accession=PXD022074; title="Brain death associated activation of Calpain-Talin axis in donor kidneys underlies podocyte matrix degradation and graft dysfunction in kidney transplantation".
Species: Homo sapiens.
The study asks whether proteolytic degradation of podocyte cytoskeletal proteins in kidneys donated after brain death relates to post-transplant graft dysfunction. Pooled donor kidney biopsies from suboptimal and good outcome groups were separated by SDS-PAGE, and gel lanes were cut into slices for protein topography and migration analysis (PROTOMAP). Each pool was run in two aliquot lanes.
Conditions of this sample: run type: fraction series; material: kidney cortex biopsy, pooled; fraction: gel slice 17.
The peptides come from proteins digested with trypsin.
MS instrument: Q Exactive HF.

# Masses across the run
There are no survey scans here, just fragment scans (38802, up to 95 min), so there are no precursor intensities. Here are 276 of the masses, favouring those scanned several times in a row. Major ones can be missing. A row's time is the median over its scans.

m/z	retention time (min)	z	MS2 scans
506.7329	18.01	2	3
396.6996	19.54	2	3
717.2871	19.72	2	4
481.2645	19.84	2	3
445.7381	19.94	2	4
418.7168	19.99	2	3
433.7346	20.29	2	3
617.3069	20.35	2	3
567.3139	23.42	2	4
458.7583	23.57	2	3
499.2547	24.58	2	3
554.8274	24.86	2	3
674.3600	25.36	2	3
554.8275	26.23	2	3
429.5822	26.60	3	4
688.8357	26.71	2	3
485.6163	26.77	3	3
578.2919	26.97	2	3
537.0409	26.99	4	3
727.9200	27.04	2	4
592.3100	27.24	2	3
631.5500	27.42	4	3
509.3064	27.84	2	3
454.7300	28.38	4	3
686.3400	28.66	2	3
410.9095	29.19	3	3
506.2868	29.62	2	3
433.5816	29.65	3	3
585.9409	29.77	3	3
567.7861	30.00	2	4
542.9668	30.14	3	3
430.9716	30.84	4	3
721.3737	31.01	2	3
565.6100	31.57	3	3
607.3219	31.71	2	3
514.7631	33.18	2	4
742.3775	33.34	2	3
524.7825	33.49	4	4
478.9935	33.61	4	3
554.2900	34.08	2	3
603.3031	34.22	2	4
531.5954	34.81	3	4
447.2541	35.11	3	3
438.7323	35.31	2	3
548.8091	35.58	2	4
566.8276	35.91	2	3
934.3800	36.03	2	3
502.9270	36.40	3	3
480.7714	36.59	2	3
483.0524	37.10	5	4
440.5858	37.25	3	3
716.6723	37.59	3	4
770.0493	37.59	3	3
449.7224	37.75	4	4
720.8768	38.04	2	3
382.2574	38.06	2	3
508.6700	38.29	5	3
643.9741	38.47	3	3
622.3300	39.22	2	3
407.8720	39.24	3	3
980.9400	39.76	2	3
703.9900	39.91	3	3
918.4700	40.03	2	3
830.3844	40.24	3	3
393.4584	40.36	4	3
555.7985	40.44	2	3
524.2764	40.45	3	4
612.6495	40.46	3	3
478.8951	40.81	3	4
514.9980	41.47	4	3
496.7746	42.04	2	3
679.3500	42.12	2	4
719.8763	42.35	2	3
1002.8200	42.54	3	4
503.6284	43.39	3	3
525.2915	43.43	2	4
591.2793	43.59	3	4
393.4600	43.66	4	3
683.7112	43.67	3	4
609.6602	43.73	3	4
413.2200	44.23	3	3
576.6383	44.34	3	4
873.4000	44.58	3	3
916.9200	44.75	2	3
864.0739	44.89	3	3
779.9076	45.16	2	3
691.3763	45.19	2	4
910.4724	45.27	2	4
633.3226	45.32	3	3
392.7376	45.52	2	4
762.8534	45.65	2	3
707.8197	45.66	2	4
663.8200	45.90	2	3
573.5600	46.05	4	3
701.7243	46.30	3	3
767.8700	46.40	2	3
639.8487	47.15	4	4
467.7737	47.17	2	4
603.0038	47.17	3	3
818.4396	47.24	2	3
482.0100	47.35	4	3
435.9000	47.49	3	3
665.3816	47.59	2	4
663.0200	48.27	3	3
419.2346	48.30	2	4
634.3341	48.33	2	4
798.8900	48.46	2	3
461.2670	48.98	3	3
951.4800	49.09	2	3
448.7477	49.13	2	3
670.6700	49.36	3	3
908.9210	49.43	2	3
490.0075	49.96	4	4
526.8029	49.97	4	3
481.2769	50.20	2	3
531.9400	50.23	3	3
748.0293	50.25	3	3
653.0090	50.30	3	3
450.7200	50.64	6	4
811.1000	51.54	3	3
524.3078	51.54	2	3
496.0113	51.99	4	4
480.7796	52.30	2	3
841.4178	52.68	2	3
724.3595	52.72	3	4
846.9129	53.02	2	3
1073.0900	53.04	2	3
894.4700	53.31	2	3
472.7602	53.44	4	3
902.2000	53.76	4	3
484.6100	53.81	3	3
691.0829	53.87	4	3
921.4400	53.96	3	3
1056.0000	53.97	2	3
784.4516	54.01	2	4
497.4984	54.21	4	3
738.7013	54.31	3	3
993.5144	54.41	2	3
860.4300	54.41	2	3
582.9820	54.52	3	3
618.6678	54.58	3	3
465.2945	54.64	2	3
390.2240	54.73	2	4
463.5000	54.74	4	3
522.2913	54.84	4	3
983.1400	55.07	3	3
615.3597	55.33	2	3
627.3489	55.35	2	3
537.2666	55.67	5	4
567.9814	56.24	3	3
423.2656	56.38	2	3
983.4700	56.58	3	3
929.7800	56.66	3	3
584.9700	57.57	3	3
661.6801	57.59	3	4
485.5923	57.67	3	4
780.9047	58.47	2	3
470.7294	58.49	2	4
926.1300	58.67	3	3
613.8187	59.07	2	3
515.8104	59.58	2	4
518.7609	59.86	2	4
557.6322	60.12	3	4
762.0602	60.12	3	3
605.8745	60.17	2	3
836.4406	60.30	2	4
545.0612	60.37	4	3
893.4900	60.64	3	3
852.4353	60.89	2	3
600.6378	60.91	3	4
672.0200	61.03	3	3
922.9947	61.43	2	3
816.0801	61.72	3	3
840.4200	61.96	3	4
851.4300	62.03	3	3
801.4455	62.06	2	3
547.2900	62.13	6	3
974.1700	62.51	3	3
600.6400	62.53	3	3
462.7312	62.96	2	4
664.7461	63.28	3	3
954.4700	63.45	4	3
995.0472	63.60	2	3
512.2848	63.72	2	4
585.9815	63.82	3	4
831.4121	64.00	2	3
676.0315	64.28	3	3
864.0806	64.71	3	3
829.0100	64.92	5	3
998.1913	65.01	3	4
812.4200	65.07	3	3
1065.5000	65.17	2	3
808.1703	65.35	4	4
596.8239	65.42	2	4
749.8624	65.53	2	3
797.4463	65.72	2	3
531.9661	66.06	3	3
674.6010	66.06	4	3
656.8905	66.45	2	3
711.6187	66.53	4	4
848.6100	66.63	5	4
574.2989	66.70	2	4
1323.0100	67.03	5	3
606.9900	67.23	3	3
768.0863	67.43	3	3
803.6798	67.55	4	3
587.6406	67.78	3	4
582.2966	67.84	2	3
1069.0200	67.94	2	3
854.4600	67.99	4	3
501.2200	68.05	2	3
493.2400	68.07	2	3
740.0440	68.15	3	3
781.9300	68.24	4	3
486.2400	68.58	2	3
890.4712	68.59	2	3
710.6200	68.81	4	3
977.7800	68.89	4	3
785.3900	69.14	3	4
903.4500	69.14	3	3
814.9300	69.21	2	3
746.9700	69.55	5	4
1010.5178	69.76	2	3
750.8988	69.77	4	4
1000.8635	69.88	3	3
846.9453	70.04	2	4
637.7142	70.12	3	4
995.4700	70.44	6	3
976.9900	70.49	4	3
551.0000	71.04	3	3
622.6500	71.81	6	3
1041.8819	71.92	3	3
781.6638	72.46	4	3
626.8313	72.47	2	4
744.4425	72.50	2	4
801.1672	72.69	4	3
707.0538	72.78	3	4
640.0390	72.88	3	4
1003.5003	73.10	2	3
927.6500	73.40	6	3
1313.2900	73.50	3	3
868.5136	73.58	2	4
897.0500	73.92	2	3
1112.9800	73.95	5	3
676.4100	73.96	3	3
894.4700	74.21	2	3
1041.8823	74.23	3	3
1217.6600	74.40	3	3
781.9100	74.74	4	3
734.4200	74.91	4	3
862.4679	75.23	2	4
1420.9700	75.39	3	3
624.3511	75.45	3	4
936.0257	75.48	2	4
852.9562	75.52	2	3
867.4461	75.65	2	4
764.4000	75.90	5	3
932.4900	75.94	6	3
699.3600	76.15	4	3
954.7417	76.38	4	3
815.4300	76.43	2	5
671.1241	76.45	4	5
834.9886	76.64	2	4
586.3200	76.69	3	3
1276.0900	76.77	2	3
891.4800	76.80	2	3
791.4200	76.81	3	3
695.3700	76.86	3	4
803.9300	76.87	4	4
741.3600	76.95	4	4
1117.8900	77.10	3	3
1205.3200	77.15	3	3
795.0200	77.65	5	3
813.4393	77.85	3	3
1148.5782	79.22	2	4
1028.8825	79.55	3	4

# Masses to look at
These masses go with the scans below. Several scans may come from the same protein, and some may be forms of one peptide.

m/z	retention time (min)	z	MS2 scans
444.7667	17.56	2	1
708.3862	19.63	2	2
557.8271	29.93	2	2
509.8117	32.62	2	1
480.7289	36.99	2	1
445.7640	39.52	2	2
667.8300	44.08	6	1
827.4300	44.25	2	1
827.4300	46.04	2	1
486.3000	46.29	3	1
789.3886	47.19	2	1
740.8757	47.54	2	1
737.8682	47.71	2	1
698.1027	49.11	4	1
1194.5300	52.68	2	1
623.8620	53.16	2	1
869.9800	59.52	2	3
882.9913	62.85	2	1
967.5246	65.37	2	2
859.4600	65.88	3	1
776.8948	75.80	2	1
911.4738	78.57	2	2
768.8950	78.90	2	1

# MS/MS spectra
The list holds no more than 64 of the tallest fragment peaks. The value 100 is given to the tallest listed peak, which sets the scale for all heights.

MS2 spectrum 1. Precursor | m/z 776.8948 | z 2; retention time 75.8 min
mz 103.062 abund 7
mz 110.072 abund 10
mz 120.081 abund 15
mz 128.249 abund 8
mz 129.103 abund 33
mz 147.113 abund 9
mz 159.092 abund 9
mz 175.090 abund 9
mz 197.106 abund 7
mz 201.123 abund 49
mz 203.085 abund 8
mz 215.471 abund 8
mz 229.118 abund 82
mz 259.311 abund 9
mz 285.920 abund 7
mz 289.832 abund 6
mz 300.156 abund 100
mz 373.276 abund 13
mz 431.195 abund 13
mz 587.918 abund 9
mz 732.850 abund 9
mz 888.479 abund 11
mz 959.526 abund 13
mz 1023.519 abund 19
Peak assignments: {"129.103": "y1-H2O", "147.113": "y1", "175.090": "internal AM-CO", "201.123": "a2", "203.085": "internal AM", "229.118": "b2", "300.156": "b3", "373.276": "y3", "431.195": "b4", "888.479": "y8-CH4SO", "959.526": "y9-CH4SO", "1023.519": "y9"}
Proposed peptides:
1. DLAMVASDM(+15.99)MVLLK, 50%
2. DLAMVASDMM(+15.99)VLLK, 40%

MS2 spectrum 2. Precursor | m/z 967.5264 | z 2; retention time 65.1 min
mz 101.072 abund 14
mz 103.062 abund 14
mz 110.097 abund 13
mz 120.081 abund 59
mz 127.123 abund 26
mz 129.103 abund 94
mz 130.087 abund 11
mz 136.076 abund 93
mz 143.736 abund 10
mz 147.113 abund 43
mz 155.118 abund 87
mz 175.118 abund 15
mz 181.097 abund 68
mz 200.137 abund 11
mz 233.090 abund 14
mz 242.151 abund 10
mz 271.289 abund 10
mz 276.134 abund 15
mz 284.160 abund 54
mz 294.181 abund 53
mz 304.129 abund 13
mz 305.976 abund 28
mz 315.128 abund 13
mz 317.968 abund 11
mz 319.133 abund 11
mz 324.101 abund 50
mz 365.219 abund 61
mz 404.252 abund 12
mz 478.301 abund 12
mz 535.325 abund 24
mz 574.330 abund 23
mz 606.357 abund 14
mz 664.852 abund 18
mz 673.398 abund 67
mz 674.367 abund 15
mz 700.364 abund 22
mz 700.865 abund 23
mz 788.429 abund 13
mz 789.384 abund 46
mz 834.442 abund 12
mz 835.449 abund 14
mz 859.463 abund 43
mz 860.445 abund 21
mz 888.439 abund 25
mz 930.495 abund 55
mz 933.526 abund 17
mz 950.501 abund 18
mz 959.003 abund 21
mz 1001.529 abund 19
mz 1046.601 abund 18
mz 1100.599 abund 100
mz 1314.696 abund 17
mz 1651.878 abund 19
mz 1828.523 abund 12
Peak assignments: {"120.081": "imm. F", "127.123": "a1", "129.103": "y1-H2O", "130.087": "y1-NH3", "136.076": "imm. Y", "147.113": "y1", "155.118": "b1", "242.151": "internal AGI", "284.160": "b2", "294.181": "y2", "365.219": "y3", "478.301": "y4", "535.325": "y5", "606.357": "y6", "664.852": "b12^2", "700.364": "b13^2", "700.865": "b13^2 iso1", "789.384": "b7", "834.442": "y8", "860.445": "a8", "888.439": "b8", "933.526": "y9", "959.003": "prec-NH3^2", "1001.529": "b9", "1046.601": "y10", "1100.599": "b10"}
Proposed peptides:
1. (+26.02)-KEYGGLDVLVNNAGIAFK, 55%
2. something unlisted, 45%

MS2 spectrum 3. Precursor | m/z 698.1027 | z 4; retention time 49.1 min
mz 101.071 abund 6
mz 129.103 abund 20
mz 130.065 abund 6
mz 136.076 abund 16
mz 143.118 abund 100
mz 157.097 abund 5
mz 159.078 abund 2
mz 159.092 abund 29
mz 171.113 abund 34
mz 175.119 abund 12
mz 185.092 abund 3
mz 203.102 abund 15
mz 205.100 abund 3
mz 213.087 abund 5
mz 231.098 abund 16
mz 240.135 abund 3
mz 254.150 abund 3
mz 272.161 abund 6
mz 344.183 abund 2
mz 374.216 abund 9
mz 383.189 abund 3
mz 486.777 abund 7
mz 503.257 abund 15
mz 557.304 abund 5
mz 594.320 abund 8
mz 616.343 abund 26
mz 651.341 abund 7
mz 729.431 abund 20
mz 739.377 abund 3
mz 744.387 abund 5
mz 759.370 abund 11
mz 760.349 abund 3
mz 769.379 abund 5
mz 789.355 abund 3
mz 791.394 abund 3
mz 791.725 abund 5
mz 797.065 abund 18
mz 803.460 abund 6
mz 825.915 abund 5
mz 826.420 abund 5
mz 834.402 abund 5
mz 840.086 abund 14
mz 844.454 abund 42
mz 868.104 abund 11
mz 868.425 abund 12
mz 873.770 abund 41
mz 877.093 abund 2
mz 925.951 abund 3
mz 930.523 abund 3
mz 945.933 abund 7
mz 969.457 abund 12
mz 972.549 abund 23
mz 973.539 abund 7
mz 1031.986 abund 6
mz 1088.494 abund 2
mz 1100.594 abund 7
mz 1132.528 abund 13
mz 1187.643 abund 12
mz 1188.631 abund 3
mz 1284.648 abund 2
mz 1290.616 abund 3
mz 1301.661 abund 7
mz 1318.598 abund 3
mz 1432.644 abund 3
Peak assignments: {"101.071": "imm. Q", "136.076": "imm. Y", "143.118": "a2", "159.092": "imm. W", "171.113": "b2", "175.119": "y1", "185.092": "internal PD-CO", "203.102": "internal TE-CO", "213.087": "internal PD", "231.098": "internal TE", "254.150": "b3-H2O", "272.161": "b3", "344.183": "internal TEL", "374.216": "y3", "383.189": "b4-H2O", "486.777": "y8^2", "503.257": "y4", "594.320": "y10^2", "616.343": "y5", "651.341": "y11^2", "729.431": "y6", "744.387": "y12^2", "759.370": "y19^3", "797.065": "y20^3", "825.915": "y13^2", "826.420": "y13^2 iso1", "840.086": "y21^3", "844.454": "y7", "873.770": "y22^3", "925.951": "y15^2", "972.549": "y8", "1031.986": "y17^2", "1100.594": "y9", "1187.643": "y10", "1284.648": "y11-NH3", "1301.661": "y11"}
Proposed peptides:
1. AVTELGRPDAEYWNSQKDILEQAR, 99%

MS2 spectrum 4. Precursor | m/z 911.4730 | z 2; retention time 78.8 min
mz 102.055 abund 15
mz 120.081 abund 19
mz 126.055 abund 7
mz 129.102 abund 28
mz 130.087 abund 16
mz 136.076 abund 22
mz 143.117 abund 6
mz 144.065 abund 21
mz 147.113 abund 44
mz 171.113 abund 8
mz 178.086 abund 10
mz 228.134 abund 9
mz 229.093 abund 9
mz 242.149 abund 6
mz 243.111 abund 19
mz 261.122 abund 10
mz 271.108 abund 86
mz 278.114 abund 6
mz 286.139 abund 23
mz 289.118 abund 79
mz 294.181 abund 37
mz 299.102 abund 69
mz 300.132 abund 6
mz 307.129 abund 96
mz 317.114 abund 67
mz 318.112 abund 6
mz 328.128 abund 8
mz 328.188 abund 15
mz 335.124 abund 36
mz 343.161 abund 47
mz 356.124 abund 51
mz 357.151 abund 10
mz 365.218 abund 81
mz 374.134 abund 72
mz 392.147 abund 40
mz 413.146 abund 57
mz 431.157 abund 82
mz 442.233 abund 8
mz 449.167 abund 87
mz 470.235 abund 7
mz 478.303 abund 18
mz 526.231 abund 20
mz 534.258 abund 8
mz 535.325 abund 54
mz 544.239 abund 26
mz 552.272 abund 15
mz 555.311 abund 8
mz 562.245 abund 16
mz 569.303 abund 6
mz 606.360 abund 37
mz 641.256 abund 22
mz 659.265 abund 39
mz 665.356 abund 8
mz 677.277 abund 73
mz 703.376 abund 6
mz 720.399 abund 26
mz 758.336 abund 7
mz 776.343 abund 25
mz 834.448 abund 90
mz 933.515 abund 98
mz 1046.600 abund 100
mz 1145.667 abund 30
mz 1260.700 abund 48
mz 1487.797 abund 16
Peak assignments: {"102.055": "imm. E", "120.081": "imm. F", "129.102": "y1-H2O", "130.087": "y1-NH3", "136.076": "imm. Y", "143.117": "internal GL-CO", "144.065": "a1", "147.113": "y1", "171.113": "internal GL", "228.134": "internal GGL", "229.093": "internal NN", "242.149": "internal AGI", "243.111": "internal NAG", "278.114": "internal YGG", "286.139": "internal GLD", "294.181": "y2", "300.132": "internal NNA", "307.129": "a2", "317.114": "b2-H2O", "328.188": "internal LDV", "335.124": "b2", "343.161": "internal GGLD", "357.151": "internal NNAG", "365.218": "y3", "374.134": "b3-H2O", "392.147": "b3", "431.157": "b4-H2O", "449.167": "b4", "478.303": "y4", "534.258": "a5", "535.325": "y5", "544.239": "b5-H2O", "562.245": "b5", "606.360": "y6", "659.265": "b6-H2O", "677.277": "b6", "703.376": "y7-NH3", "720.399": "y7", "758.336": "b7-H2O", "776.343": "b7", "834.448": "y8", "933.515": "y9", "1046.600": "y10", "1145.667": "y11", "1260.700": "y12"}
Proposed peptides:
1. (+42.01)-EYGGLDVLVNNAGIAFK, 70%
2. something unlisted, 30%

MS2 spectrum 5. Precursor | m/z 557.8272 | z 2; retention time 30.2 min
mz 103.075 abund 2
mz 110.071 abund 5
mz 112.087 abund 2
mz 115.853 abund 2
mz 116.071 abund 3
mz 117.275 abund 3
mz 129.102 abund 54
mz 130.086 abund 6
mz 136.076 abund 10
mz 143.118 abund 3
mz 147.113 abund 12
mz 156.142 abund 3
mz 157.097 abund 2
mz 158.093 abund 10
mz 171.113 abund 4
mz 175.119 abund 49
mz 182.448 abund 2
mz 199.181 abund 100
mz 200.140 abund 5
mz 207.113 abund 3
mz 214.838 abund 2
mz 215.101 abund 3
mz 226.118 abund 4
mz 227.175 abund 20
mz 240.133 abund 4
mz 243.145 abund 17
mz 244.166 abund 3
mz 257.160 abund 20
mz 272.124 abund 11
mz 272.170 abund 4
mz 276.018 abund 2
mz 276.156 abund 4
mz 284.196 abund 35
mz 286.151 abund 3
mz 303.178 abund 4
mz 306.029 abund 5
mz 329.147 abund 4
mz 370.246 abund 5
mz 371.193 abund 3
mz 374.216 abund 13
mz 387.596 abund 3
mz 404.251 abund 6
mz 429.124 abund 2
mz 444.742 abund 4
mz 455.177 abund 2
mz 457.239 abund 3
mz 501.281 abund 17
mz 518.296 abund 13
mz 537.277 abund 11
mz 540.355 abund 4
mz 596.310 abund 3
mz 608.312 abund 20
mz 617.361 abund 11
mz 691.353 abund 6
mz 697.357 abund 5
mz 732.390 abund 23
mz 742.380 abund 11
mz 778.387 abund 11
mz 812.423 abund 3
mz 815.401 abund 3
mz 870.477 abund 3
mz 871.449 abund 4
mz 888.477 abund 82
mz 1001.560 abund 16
Peak assignments: {"129.102": "y1-H2O", "130.086": "y1-NH3", "143.118": "internal IG-CO", "147.113": "y1", "157.097": "internal GV", "171.113": "internal IG", "199.181": "a2", "215.101": "internal VD", "227.175": "b2", "243.145": "internal NK", "272.124": "internal GVD", "276.156": "y2", "284.196": "b3", "329.147": "internal DVN", "371.193": "internal GVDV", "404.251": "y3", "444.742": "y8^2", "457.239": "internal DVNK", "501.281": "y9^2", "518.296": "y4", "617.361": "y5", "732.390": "y6", "871.449": "y8-NH3", "888.477": "y8", "1001.560": "y9"}
Proposed peptides:
1. IIGVDVNKEK, 99%

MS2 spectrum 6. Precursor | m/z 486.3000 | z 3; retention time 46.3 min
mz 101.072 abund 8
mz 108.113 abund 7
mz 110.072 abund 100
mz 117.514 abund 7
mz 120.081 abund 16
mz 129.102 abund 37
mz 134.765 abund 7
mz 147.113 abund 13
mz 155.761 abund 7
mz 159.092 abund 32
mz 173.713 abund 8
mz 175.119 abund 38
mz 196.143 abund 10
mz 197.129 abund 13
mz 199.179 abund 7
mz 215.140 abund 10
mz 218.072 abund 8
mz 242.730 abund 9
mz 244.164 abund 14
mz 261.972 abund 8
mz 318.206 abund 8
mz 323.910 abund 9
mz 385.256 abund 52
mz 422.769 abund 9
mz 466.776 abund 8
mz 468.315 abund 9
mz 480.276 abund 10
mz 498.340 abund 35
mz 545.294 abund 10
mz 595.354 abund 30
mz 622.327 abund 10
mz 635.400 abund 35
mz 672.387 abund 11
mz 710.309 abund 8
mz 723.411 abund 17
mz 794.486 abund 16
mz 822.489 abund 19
Peak assignments: {"101.072": "imm. Q", "110.072": "imm. H", "175.119": "y1", "318.206": "y5^2", "385.256": "y3", "480.276": "b8^2", "498.340": "y4", "595.354": "b5", "635.400": "y5", "672.387": "y11^2", "723.411": "b6", "794.486": "a7", "822.489": "b7"}
Proposed peptides:
1. LRDPLQVHLPLR, 90%

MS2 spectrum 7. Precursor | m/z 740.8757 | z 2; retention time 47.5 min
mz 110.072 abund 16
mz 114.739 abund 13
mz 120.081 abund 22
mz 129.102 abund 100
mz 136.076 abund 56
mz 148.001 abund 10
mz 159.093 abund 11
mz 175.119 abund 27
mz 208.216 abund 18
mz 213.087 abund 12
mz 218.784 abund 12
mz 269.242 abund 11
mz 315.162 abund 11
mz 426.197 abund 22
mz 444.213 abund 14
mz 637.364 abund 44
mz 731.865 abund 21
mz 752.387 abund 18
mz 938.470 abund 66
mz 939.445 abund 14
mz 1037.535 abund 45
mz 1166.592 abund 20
Peak assignments: {"136.076": "imm. Y", "159.093": "imm. W", "175.119": "y1", "315.162": "b3", "426.197": "b4-H2O", "444.213": "b4", "637.364": "y5", "731.865": "prec-H2O^2", "752.387": "y6", "938.470": "y7", "1037.535": "y8", "1166.592": "y9"}
Proposed peptides:
1. EGKEVWDYVTVR, 99%

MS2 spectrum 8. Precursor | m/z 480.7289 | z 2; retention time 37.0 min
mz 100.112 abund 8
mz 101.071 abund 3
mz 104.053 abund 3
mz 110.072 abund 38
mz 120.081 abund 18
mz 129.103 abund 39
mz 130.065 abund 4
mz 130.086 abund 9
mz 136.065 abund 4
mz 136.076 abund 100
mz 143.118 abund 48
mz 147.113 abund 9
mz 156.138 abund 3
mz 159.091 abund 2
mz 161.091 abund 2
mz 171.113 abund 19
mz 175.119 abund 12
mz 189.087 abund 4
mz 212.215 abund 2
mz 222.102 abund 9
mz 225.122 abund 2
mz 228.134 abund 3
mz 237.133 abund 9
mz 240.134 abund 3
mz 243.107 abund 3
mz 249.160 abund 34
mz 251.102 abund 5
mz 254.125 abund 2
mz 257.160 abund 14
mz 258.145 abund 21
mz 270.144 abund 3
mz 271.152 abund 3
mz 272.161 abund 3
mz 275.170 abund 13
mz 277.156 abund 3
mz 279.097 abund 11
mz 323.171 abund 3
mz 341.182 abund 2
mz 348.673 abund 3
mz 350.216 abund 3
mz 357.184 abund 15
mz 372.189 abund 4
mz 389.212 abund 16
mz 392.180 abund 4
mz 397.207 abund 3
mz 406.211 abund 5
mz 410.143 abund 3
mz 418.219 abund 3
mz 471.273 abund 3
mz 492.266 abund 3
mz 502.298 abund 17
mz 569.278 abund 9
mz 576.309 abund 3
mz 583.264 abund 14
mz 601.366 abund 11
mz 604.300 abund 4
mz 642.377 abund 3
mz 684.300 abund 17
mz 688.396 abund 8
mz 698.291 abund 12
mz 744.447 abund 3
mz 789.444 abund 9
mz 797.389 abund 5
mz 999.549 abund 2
Peak assignments: {"101.071": "imm. Q", "104.053": "imm. M", "129.103": "y1-H2O", "130.086": "y1-NH3", "136.076": "imm. Y", "147.113": "y1", "249.160": "a2", "257.160": "y2-H2O", "258.145": "y2-NH3", "275.170": "y2", "277.156": "b2", "392.180": "b3", "406.211": "y3", "569.278": "y4", "684.300": "y5", "797.389": "y6"}
Proposed peptides:
1. YLDYMQK, 99%

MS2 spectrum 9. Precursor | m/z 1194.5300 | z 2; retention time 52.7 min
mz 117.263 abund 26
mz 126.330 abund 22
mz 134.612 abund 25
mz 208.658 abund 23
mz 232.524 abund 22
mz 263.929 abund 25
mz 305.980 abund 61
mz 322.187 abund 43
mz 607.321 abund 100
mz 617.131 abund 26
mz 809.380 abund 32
Peak assignments: {"322.187": "y2", "607.321": "y5", "809.380": "y7"}
Proposed peptides:
1. YFYNQEESVRFDSDVGEFR selected as M+1, 45%
2. YFYN(+0.98)QEESVRFDSDVGEFR, 10%
3. something unlisted, 45%

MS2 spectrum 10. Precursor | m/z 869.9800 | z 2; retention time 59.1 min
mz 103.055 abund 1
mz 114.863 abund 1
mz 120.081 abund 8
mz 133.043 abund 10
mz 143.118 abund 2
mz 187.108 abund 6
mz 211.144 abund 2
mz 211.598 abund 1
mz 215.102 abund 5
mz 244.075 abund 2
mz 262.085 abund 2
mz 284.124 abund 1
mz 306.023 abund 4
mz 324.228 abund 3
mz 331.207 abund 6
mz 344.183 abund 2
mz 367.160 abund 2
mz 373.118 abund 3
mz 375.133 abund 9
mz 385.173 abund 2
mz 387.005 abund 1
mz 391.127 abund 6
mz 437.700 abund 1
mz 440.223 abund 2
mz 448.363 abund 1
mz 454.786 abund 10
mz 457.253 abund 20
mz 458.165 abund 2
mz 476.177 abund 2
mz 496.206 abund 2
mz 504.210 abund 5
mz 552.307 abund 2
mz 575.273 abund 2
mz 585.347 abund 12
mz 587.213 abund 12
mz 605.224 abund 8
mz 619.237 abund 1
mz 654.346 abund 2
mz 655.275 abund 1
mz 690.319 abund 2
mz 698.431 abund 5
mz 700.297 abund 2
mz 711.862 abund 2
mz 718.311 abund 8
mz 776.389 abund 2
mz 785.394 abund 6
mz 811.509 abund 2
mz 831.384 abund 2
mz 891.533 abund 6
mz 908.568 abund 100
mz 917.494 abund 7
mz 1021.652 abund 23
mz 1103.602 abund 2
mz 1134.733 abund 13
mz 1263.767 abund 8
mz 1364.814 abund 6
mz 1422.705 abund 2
Peak assignments: {"133.043": "imm. C(cam)", "187.108": "a2", "211.144": "internal LP", "215.102": "b2", "244.075": "internal C(+57.02)T-H2O", "262.085": "internal C(+57.02)T", "324.228": "internal LLP", "344.183": "internal TEL", "373.118": "internal C(+57.02)TE-H2O", "375.133": "b3", "391.127": "internal C(+57.02)TE", "440.223": "y4-NH3", "454.786": "y8^2", "457.253": "y4", "458.165": "b4-H2O", "476.177": "b4", "504.210": "internal C(+57.02)TEL", "585.347": "y5", "587.213": "b5-H2O", "605.224": "b5", "698.431": "y6", "700.297": "b6-H2O", "718.311": "b6", "811.509": "y7", "831.384": "b7", "891.533": "y8-NH3", "908.568": "y8", "1021.652": "y9", "1134.733": "y10", "1263.767": "y11", "1364.814": "y12"}
Proposed peptides:
1. DVC(+57.02)TELLPLIKPQGR, 99%

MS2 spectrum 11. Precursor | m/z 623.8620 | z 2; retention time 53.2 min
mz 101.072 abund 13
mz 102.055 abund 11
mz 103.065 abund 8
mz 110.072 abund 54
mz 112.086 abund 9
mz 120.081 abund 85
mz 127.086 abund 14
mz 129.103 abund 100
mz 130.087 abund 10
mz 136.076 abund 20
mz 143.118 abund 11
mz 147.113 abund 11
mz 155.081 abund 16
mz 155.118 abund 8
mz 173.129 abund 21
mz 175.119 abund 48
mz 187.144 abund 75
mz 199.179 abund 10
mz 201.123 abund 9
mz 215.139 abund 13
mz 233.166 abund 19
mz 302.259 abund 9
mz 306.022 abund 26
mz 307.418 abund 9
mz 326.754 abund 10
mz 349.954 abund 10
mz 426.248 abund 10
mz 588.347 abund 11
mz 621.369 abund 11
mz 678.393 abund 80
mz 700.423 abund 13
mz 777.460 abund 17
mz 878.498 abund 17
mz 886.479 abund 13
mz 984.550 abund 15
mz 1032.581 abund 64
Peak assignments: {"112.086": "imm. R-NH3", "136.076": "imm. Y", "175.119": "y1", "187.144": "a2", "215.139": "b2", "621.369": "y5", "678.393": "y6", "777.460": "y7", "1032.581": "y10"}
Proposed peptides:
1. TLGPTVGGLLYR, 99%

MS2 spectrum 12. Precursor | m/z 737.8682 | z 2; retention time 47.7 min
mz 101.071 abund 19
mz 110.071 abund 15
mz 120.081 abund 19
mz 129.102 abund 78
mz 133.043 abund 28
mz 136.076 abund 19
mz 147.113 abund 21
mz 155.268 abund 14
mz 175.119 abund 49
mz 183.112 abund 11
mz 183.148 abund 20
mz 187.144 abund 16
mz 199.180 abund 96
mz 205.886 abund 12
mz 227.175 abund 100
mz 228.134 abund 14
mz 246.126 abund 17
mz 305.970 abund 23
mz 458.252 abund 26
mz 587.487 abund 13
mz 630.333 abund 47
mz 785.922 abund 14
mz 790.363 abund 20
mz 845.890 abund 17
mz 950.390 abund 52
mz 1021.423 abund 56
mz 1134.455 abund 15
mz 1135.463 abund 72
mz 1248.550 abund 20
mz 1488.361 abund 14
Peak assignments: {"133.043": "imm. C(cam)", "175.119": "y1", "199.180": "a2", "227.175": "b2", "228.134": "internal LN", "458.252": "y3-H2O", "630.333": "y5", "790.363": "y6", "950.390": "y7", "1021.423": "y8", "1135.463": "y9", "1248.550": "y10"}
Proposed peptides:
1. ILLNAC(+57.02)C(+57.02)PGW(+15.99)VR, 60%
2. ILLNAC(+57.02)C(+57.02)P(+15.99)GWVR, 15%
3. something unlisted, 25%

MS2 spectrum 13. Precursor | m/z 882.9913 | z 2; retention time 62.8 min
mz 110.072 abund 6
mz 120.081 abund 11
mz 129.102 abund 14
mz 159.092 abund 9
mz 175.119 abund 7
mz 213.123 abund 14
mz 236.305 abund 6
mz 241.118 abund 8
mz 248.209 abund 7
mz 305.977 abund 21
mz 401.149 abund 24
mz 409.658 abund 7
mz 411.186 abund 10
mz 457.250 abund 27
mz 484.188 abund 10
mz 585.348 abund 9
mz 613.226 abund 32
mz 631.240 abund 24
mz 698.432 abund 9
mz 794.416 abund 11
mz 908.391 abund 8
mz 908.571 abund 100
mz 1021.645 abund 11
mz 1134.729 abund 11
Relative to scan 10, the neutral mass is about 26.02 Da heavier. The peaks in common include scan 10's y4, y5, y6, y8, y9 and y10. Shifted by that mass: that scan's b2 to 241.118, b3 to 401.149, b5 to 631.240.
Peak assignments: {"175.119": "y1", "213.123": "a2", "241.118": "b2", "401.149": "b3", "457.250": "y4", "484.188": "b4-H2O", "585.348": "y5", "613.226": "b5-H2O", "631.240": "b5", "698.432": "y6", "908.571": "y8", "1021.645": "y9", "1134.729": "y10"}
Proposed peptides:
1. (+26.02)-DVC(+57.02)TELLPLIKPQGR, 90%

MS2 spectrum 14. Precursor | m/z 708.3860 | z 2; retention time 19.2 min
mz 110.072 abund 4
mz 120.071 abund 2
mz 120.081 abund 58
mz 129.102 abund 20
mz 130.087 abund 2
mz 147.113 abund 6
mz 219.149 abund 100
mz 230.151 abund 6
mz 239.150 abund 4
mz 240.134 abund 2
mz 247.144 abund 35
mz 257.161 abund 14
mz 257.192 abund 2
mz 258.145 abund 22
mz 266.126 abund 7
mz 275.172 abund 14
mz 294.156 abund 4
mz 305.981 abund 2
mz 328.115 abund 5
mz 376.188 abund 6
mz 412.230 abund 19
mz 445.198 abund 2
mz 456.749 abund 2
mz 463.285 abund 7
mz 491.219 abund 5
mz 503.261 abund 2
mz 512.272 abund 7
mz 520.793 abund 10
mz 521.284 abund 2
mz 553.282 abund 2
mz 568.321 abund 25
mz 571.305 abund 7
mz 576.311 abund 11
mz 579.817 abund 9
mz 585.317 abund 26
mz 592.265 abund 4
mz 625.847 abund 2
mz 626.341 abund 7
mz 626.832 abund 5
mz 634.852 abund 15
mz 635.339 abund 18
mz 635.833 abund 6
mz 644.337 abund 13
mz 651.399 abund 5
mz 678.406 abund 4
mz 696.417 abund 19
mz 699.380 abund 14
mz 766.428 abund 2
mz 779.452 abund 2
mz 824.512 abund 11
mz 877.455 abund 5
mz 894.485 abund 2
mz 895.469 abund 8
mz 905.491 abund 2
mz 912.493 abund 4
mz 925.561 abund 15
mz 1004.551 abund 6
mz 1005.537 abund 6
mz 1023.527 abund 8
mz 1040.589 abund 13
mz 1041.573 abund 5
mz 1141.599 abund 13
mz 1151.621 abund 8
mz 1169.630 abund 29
Peak assignments: {"110.072": "imm. H", "120.081": "imm. F", "129.102": "y1-H2O", "130.087": "y1-NH3", "147.113": "y1", "219.149": "a2", "230.151": "internal TK", "247.144": "b2", "257.161": "y2-H2O", "258.145": "y2-NH3", "266.126": "internal HQ", "275.172": "y2", "294.156": "internal GVH", "376.188": "b3", "412.230": "y3", "463.285": "y8^2", "491.219": "b4", "520.793": "y9^2", "568.321": "y5", "571.305": "b10^2", "576.311": "y10-H2O^2", "585.317": "y10^2", "592.265": "b5", "625.847": "y11-H2O^2", "626.341": "y11-NH3^2", "634.852": "y11^2", "635.339": "b11^2", "696.417": "y6", "699.380": "prec-H2O^2", "824.512": "y7", "925.561": "y8", "1004.551": "b9", "1040.589": "y9", "1141.599": "b10", "1151.621": "y10-H2O", "1169.630": "y10"}
Proposed peptides:
1. FVEDTKKGVHQK, 99%

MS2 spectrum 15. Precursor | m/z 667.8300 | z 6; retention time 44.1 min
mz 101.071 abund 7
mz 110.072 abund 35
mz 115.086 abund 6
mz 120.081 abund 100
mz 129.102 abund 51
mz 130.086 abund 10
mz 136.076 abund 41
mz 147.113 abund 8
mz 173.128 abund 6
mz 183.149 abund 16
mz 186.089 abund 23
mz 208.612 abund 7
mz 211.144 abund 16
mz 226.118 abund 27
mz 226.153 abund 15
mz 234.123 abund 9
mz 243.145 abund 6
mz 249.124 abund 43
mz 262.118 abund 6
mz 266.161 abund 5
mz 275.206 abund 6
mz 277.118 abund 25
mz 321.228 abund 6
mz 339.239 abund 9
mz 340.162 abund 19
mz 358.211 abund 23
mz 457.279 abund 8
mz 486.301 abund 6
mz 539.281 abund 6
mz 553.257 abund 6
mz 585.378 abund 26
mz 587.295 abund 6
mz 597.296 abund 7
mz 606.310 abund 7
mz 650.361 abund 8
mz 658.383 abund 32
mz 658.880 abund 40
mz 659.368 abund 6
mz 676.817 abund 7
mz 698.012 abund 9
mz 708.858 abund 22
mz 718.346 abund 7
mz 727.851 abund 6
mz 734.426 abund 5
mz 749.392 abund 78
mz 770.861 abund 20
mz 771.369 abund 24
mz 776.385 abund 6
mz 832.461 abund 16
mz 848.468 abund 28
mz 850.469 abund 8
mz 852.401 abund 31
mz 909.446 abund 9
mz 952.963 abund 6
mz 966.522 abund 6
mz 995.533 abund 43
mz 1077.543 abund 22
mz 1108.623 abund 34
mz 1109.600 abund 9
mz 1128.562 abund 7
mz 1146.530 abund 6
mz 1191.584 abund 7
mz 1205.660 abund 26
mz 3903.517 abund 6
Peak assignments: {"101.071": "imm. Q", "110.072": "imm. H", "120.081": "imm. F", "129.102": "y1-H2O", "130.086": "y1-NH3", "147.113": "y1", "249.124": "a2", "266.161": "y2-H2O", "277.118": "b2", "340.162": "internal PQN", "539.281": "y9^2", "587.295": "y10-H2O^2", "708.858": "y12^2", "734.426": "y6", "852.401": "b15^2", "1077.543": "y9", "1191.584": "y10"}
Proposed peptides:
1. FEGQFSIN(+0.98)KVPGNFHVSTHSATAQPQNPDMTHVIHK, 25%
2. FEGQFSINKVPGN(+0.98)FHVSTHSATAQPQNPDMTHVIHK, 20%
3. FEGQFSINKVPGNFHVSTHSATAQPQNPDMTHVIHK selected as M+1, 5%
4. FEGQ(+0.98)FSINKVPGNFHVSTHSATAQPQNPDMTHVIHK, 5%
5. something unlisted, 45%

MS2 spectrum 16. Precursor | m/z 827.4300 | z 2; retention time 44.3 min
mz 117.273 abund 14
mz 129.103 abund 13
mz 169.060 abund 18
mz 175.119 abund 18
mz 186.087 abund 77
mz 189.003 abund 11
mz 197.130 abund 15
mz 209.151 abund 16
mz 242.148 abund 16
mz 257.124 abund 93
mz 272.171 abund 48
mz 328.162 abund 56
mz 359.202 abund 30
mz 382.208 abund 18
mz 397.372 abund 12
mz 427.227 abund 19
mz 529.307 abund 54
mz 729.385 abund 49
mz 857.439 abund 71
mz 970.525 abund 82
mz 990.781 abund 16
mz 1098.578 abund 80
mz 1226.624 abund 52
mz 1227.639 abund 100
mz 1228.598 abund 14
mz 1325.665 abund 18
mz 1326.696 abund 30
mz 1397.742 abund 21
Peak assignments: {"169.060": "b2-NH3", "175.119": "y1", "186.087": "b2", "242.148": "internal QL", "257.124": "b3", "272.171": "y2", "328.162": "b4", "359.202": "y3", "427.227": "b5", "529.307": "y5", "729.385": "y7", "857.439": "y8", "970.525": "y9", "1098.578": "y10", "1227.639": "y11", "1326.696": "y12", "1397.742": "y13"}
Proposed peptides:
1. GQAAVQ(+0.98)QLQAEGLSPR, 98%

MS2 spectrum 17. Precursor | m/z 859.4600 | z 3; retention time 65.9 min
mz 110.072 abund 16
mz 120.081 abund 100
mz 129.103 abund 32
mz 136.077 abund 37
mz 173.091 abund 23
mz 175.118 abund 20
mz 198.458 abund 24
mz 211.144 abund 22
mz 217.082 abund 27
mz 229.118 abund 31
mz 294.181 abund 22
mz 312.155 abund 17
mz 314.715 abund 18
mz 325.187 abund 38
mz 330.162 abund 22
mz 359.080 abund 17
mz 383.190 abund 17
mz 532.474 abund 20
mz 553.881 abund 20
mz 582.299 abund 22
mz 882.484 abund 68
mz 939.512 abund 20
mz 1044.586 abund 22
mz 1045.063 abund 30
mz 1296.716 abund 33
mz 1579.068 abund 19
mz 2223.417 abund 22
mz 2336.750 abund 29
Peak assignments: {"120.081": "imm. F", "129.103": "y1-H2O", "136.077": "imm. Y", "173.091": "internal TA", "211.144": "internal PL", "217.082": "internal DT", "229.118": "b2", "294.181": "y2", "312.155": "b3-H2O", "325.187": "internal PLN", "330.162": "b3", "383.190": "b4-H2O", "882.484": "y15^2", "939.512": "y16^2", "1044.586": "y18^2", "1296.716": "y10"}
Proposed peptides:
1. IDTASPLNPEAAVLYEKDIQLFK selected as M+1, 80%
2. IDTASPLN(+0.98)PEAAVLYEKDIQLFK, 10%

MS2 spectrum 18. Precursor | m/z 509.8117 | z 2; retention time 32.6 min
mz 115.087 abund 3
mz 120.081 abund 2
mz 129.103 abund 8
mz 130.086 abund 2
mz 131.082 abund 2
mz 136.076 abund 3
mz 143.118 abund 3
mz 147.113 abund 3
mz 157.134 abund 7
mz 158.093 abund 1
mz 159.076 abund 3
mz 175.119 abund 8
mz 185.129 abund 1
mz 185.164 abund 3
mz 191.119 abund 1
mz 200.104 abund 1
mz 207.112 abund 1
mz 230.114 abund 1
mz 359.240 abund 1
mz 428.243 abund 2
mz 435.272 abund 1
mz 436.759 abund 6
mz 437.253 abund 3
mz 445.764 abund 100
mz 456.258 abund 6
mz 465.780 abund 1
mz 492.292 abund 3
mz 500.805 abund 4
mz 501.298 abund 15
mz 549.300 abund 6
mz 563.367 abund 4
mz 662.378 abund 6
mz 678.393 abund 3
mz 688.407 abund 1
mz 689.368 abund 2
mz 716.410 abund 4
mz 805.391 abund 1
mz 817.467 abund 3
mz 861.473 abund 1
Peak assignments: {"120.081": "imm. F", "129.103": "y1-H2O", "130.086": "y1-NH3", "147.113": "y1", "157.134": "a2", "185.129": "b2", "428.243": "b7-NH3^2", "436.759": "b7^2", "456.258": "b4", "465.780": "y7-NH3^2", "500.805": "prec-H2O^2", "501.298": "prec-NH3^2", "563.367": "y4", "678.393": "y5", "716.410": "b6", "817.467": "y6-NH3"}
Proposed peptides:
1. ALRDFLRK, 99%

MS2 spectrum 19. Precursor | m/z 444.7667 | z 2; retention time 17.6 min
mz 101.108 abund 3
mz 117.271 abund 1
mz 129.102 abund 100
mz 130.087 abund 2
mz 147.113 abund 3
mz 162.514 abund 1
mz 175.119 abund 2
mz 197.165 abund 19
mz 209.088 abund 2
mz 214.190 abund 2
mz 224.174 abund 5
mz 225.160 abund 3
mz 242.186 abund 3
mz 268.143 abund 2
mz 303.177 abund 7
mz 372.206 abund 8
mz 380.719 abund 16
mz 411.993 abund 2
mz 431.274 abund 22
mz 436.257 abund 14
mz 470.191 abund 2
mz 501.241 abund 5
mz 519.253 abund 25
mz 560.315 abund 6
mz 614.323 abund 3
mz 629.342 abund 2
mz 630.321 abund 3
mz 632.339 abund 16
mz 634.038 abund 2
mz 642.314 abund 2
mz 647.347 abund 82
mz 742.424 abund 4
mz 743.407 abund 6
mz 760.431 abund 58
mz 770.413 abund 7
Peak assignments: {"101.108": "a1", "129.102": "y1-H2O", "130.087": "y1-NH3", "147.113": "y1", "214.190": "a2", "224.174": "b2-H2O", "225.160": "b2-NH3", "242.186": "b2", "372.206": "y6-NH3^2", "380.719": "y6^2", "431.274": "y3", "436.257": "prec-NH3^2", "501.241": "internal SEQR", "560.315": "y4", "629.342": "y5-H2O", "630.321": "y5-NH3", "647.347": "y5", "742.424": "b6", "743.407": "y6-NH3", "760.431": "y6"}
Proposed peptides:
1. KLSEQRK, 99%

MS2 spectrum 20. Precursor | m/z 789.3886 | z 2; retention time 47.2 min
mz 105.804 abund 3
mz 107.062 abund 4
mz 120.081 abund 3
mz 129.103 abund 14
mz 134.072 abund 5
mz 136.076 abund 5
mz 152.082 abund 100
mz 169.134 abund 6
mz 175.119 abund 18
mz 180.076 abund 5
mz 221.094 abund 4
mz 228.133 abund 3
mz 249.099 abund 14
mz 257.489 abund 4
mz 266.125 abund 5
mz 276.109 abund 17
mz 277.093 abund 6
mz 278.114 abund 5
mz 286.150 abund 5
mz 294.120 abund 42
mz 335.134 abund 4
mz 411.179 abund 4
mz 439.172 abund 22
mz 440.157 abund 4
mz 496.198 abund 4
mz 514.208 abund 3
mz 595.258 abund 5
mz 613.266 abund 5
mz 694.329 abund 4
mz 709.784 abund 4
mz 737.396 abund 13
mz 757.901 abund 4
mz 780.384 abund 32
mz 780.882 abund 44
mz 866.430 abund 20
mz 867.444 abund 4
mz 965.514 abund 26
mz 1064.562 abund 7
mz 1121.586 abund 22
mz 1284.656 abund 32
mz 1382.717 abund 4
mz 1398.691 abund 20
Peak assignments: {"120.081": "imm. F", "136.076": "imm. Y", "152.082": "a1", "175.119": "y1", "180.076": "b1", "228.133": "internal VQ", "266.125": "a2", "276.109": "b2-H2O", "277.093": "b2-NH3", "278.114": "internal NY", "286.150": "y2-NH3", "294.120": "b2", "335.134": "internal NYG", "439.172": "b3-H2O", "440.157": "b3-NH3", "496.198": "b4-H2O", "514.208": "b4", "595.258": "b5-H2O", "613.266": "b5", "694.329": "b6-H2O", "737.396": "y6", "780.384": "prec-H2O^2", "780.882": "prec-NH3^2", "866.430": "y7", "965.514": "y8", "1064.562": "y9", "1121.586": "y10", "1284.656": "y11", "1398.691": "y12"}
Proposed peptides:
1. (+42.01)-HNYGVVESFTVQR, 85%
2. something unlisted, 15%

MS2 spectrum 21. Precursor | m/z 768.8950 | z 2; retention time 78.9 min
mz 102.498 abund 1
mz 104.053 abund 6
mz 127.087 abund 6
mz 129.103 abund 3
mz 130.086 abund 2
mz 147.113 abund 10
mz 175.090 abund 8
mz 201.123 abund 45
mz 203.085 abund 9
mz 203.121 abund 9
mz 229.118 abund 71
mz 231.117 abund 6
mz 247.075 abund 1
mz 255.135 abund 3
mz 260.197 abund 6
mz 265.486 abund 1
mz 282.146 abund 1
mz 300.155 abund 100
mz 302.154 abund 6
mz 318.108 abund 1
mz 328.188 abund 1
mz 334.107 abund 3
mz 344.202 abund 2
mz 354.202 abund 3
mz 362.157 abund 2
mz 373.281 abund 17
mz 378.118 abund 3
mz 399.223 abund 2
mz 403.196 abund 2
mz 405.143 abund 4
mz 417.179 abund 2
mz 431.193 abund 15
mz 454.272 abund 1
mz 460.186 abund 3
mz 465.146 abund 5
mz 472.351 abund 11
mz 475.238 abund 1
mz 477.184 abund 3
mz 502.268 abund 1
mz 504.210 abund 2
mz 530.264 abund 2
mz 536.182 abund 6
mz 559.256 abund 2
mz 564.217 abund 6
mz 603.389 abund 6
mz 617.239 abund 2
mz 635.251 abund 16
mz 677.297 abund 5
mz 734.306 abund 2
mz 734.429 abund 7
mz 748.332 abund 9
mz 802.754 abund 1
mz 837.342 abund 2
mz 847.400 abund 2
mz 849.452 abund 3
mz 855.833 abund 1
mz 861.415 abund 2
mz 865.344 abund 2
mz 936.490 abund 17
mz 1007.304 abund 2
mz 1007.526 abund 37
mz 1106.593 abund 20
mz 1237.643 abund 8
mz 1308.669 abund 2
Peak assignments: {"104.053": "imm. M", "129.103": "y1-H2O", "130.086": "y1-NH3", "147.113": "y1", "175.090": "internal AM-CO", "201.123": "a2", "203.085": "internal AM", "203.121": "internal MV-CO", "229.118": "b2", "231.117": "internal MV", "247.075": "internal DM", "260.197": "y2", "282.146": "b3-H2O", "300.155": "b3", "302.154": "internal AMV", "334.107": "internal SDM", "344.202": "internal MVL", "362.157": "internal MMV", "373.281": "y3", "378.118": "internal DMM", "405.143": "internal ASDM", "431.193": "b4", "465.146": "internal SDMM", "472.351": "y4", "475.238": "internal MMVL", "477.184": "internal DMMV", "502.268": "a5", "530.264": "b5", "603.389": "y5", "734.429": "y6", "849.452": "y7", "936.490": "y8", "1007.526": "y9", "1106.593": "y10", "1237.643": "y11", "1308.669": "y12"}
Proposed peptides:
1. DLAMVASDMMVLLK, 99%

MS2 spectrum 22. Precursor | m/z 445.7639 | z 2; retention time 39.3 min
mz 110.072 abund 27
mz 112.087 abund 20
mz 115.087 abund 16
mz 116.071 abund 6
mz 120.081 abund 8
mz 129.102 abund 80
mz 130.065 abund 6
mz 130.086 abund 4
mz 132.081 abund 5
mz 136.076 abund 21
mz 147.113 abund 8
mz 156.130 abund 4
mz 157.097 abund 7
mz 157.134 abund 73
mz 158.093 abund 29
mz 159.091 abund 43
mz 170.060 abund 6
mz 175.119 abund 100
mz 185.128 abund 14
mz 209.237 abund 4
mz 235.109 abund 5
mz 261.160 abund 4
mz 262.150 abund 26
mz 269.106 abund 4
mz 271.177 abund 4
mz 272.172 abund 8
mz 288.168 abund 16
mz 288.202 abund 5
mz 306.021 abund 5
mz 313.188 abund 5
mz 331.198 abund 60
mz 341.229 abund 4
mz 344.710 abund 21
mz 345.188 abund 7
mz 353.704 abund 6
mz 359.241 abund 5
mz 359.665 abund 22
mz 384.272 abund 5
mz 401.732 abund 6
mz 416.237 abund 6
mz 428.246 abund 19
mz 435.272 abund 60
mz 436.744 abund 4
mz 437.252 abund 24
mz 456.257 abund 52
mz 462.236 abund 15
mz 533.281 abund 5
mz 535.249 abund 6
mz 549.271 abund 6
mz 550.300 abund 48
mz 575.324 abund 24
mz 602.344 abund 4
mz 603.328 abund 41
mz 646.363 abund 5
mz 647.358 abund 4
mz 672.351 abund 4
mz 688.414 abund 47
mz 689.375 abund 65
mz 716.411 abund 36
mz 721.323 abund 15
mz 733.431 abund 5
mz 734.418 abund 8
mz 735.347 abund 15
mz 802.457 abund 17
Against scan 18, this peptide measures about 128.10 Da lighter. The peaks in common include that scan's b2, b4 and b6. Moved by the same mass: that scan's y4 to 435.272 (y3 here), y5 to 550.300 (y4 here).
Peak assignments: {"112.087": "imm. R-NH3", "120.081": "imm. F", "157.134": "a2", "158.093": "y1-NH3", "175.119": "y1", "185.128": "b2", "261.160": "internal FL", "271.177": "y2-NH3", "288.202": "y2", "341.229": "b3", "345.188": "y5-NH3^2", "353.704": "y5^2", "401.732": "y6-NH3^2", "435.272": "y3", "437.252": "prec-NH3^2", "456.257": "b4", "550.300": "y4", "603.328": "b5", "688.414": "a6", "689.375": "y5-NH3", "716.411": "b6", "802.457": "y6-NH3"}
Proposed peptides:
1. ALRDFLR, 98%
Apparently also in the isolation window: GVWSMPSK (2+, m/z 446.22): y1 147.113, b2 157.097, y3 331.198, y4 462.236, y5 549.271, y6 735.347

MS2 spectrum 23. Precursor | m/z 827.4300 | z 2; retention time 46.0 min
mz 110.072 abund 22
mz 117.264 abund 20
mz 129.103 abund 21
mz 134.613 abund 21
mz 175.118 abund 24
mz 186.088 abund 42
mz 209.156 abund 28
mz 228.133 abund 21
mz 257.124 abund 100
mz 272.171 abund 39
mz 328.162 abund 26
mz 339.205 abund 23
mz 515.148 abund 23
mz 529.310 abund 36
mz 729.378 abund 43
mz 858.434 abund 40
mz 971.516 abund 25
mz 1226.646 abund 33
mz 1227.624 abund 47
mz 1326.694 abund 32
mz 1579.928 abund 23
Same precursor as scan 16, but 2 min later. A modification may sit on another residue here, which would move the fragments between the two sites. Shared peaks include that scan's b3, b4, y1, y2, y5, y7, y11 and y12.
Peak assignments: {"175.118": "y1", "186.088": "b2", "228.133": "internal VQ", "257.124": "b3", "272.171": "y2", "328.162": "b4", "529.310": "y5", "729.378": "y7", "858.434": "y8", "971.516": "y9", "1227.624": "y11", "1326.694": "y12"}
Proposed peptides:
1. GQAAVQQLQ(+0.98)AEGLSPR, 99%

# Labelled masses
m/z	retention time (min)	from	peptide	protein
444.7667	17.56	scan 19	KLSEQRK	CBR1
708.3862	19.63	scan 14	FVEDTKKGVHQK	CBR1
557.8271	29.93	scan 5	IIGVDVNKEK	ADH6
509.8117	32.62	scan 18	ALRDFLRK	CBR1 (or a close relative)
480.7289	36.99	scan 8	YLDYMQK	LACTB
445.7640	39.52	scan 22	ALRDFLR	CBR1 (or a close relative)
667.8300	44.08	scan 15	FEGQFSIN(+0.98)KVPGNFHVSTHSATAQPQNPDMTHVIHK (only a guess)	ERGIC1, if the peptide is right
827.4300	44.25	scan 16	GQAAVQ(+0.98)QLQAEGLSPR	CBR1 (or a close relative)
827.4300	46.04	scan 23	GQAAVQQLQ(+0.98)AEGLSPR	CBR1 (or a close relative)
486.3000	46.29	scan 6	LRDPLQVHLPLR	MCU
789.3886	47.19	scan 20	(+42.01)-HNYGVVESFTVQR	HLA-DRB1
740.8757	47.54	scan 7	EGKEVWDYVTVR	SCPEP1
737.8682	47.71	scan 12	ILLNAC(+57.02)C(+57.02)PGW(+15.99)VR (uncertain)	CBR1, if the peptide is right
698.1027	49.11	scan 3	AVTELGRPDAEYWNSQKDILEQAR	HLA-DRB1
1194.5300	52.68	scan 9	YFYNQEESVRFDSDVGEFR selected as M+1 (only a guess)	HLA-DRB1, if the peptide is right
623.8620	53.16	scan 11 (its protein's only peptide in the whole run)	TLGPTVGGLLYR	SLC67A1 (rests on one peptide)
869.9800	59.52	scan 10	DVC(+57.02)TELLPLIKPQGR	CBR1
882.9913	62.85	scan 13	(+26.02)-DVC(+57.02)TELLPLIKPQGR	CBR1
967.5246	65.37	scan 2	(+26.02)-KEYGGLDVLVNNAGIAFK (uncertain)	CBR1, if the peptide is right
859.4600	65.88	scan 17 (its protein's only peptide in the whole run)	IDTASPLNPEAAVLYEKDIQLFK selected as M+1 (uncertain)	AKTIP (rests on one peptide)
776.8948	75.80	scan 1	DLAMVASDM(+15.99)MVLLK (site uncertain)	SCPEP1
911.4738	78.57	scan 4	(+42.01)-EYGGLDVLVNNAGIAFK (uncertain)	CBR1, if the peptide is right
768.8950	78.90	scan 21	DLAMVASDMMVLLK	SCPEP1

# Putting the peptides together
- Scans 1, 7 and 21: 2 peptides of Retinoid-inducible serine carboxypeptidase (SCPEP1, Q9HB40). These scans cover residues 35-46 and 134-147 of its 452 residues.
- Scans 3 and 20: 2 peptides of HLA class II histocompatibility antigen, DRB1 beta chain (HLA-DRB1, P01911). These scans cover residues 78-101 and 110-122 of its 266 residues. Scan 9 may belong here too.
- Scans 10, 13, 14, 16, 18, 19, 22 and 23: 6 peptides of Carbonyl reductase [NADPH] 1 (CBR1, P16152). These scans cover residues 43-58, 72-79, 120-134, 175-186 and 211-217 of its 277 residues. 3 of the peptides could also come from a close relative. Scans 2, 4 and 12 may belong here too.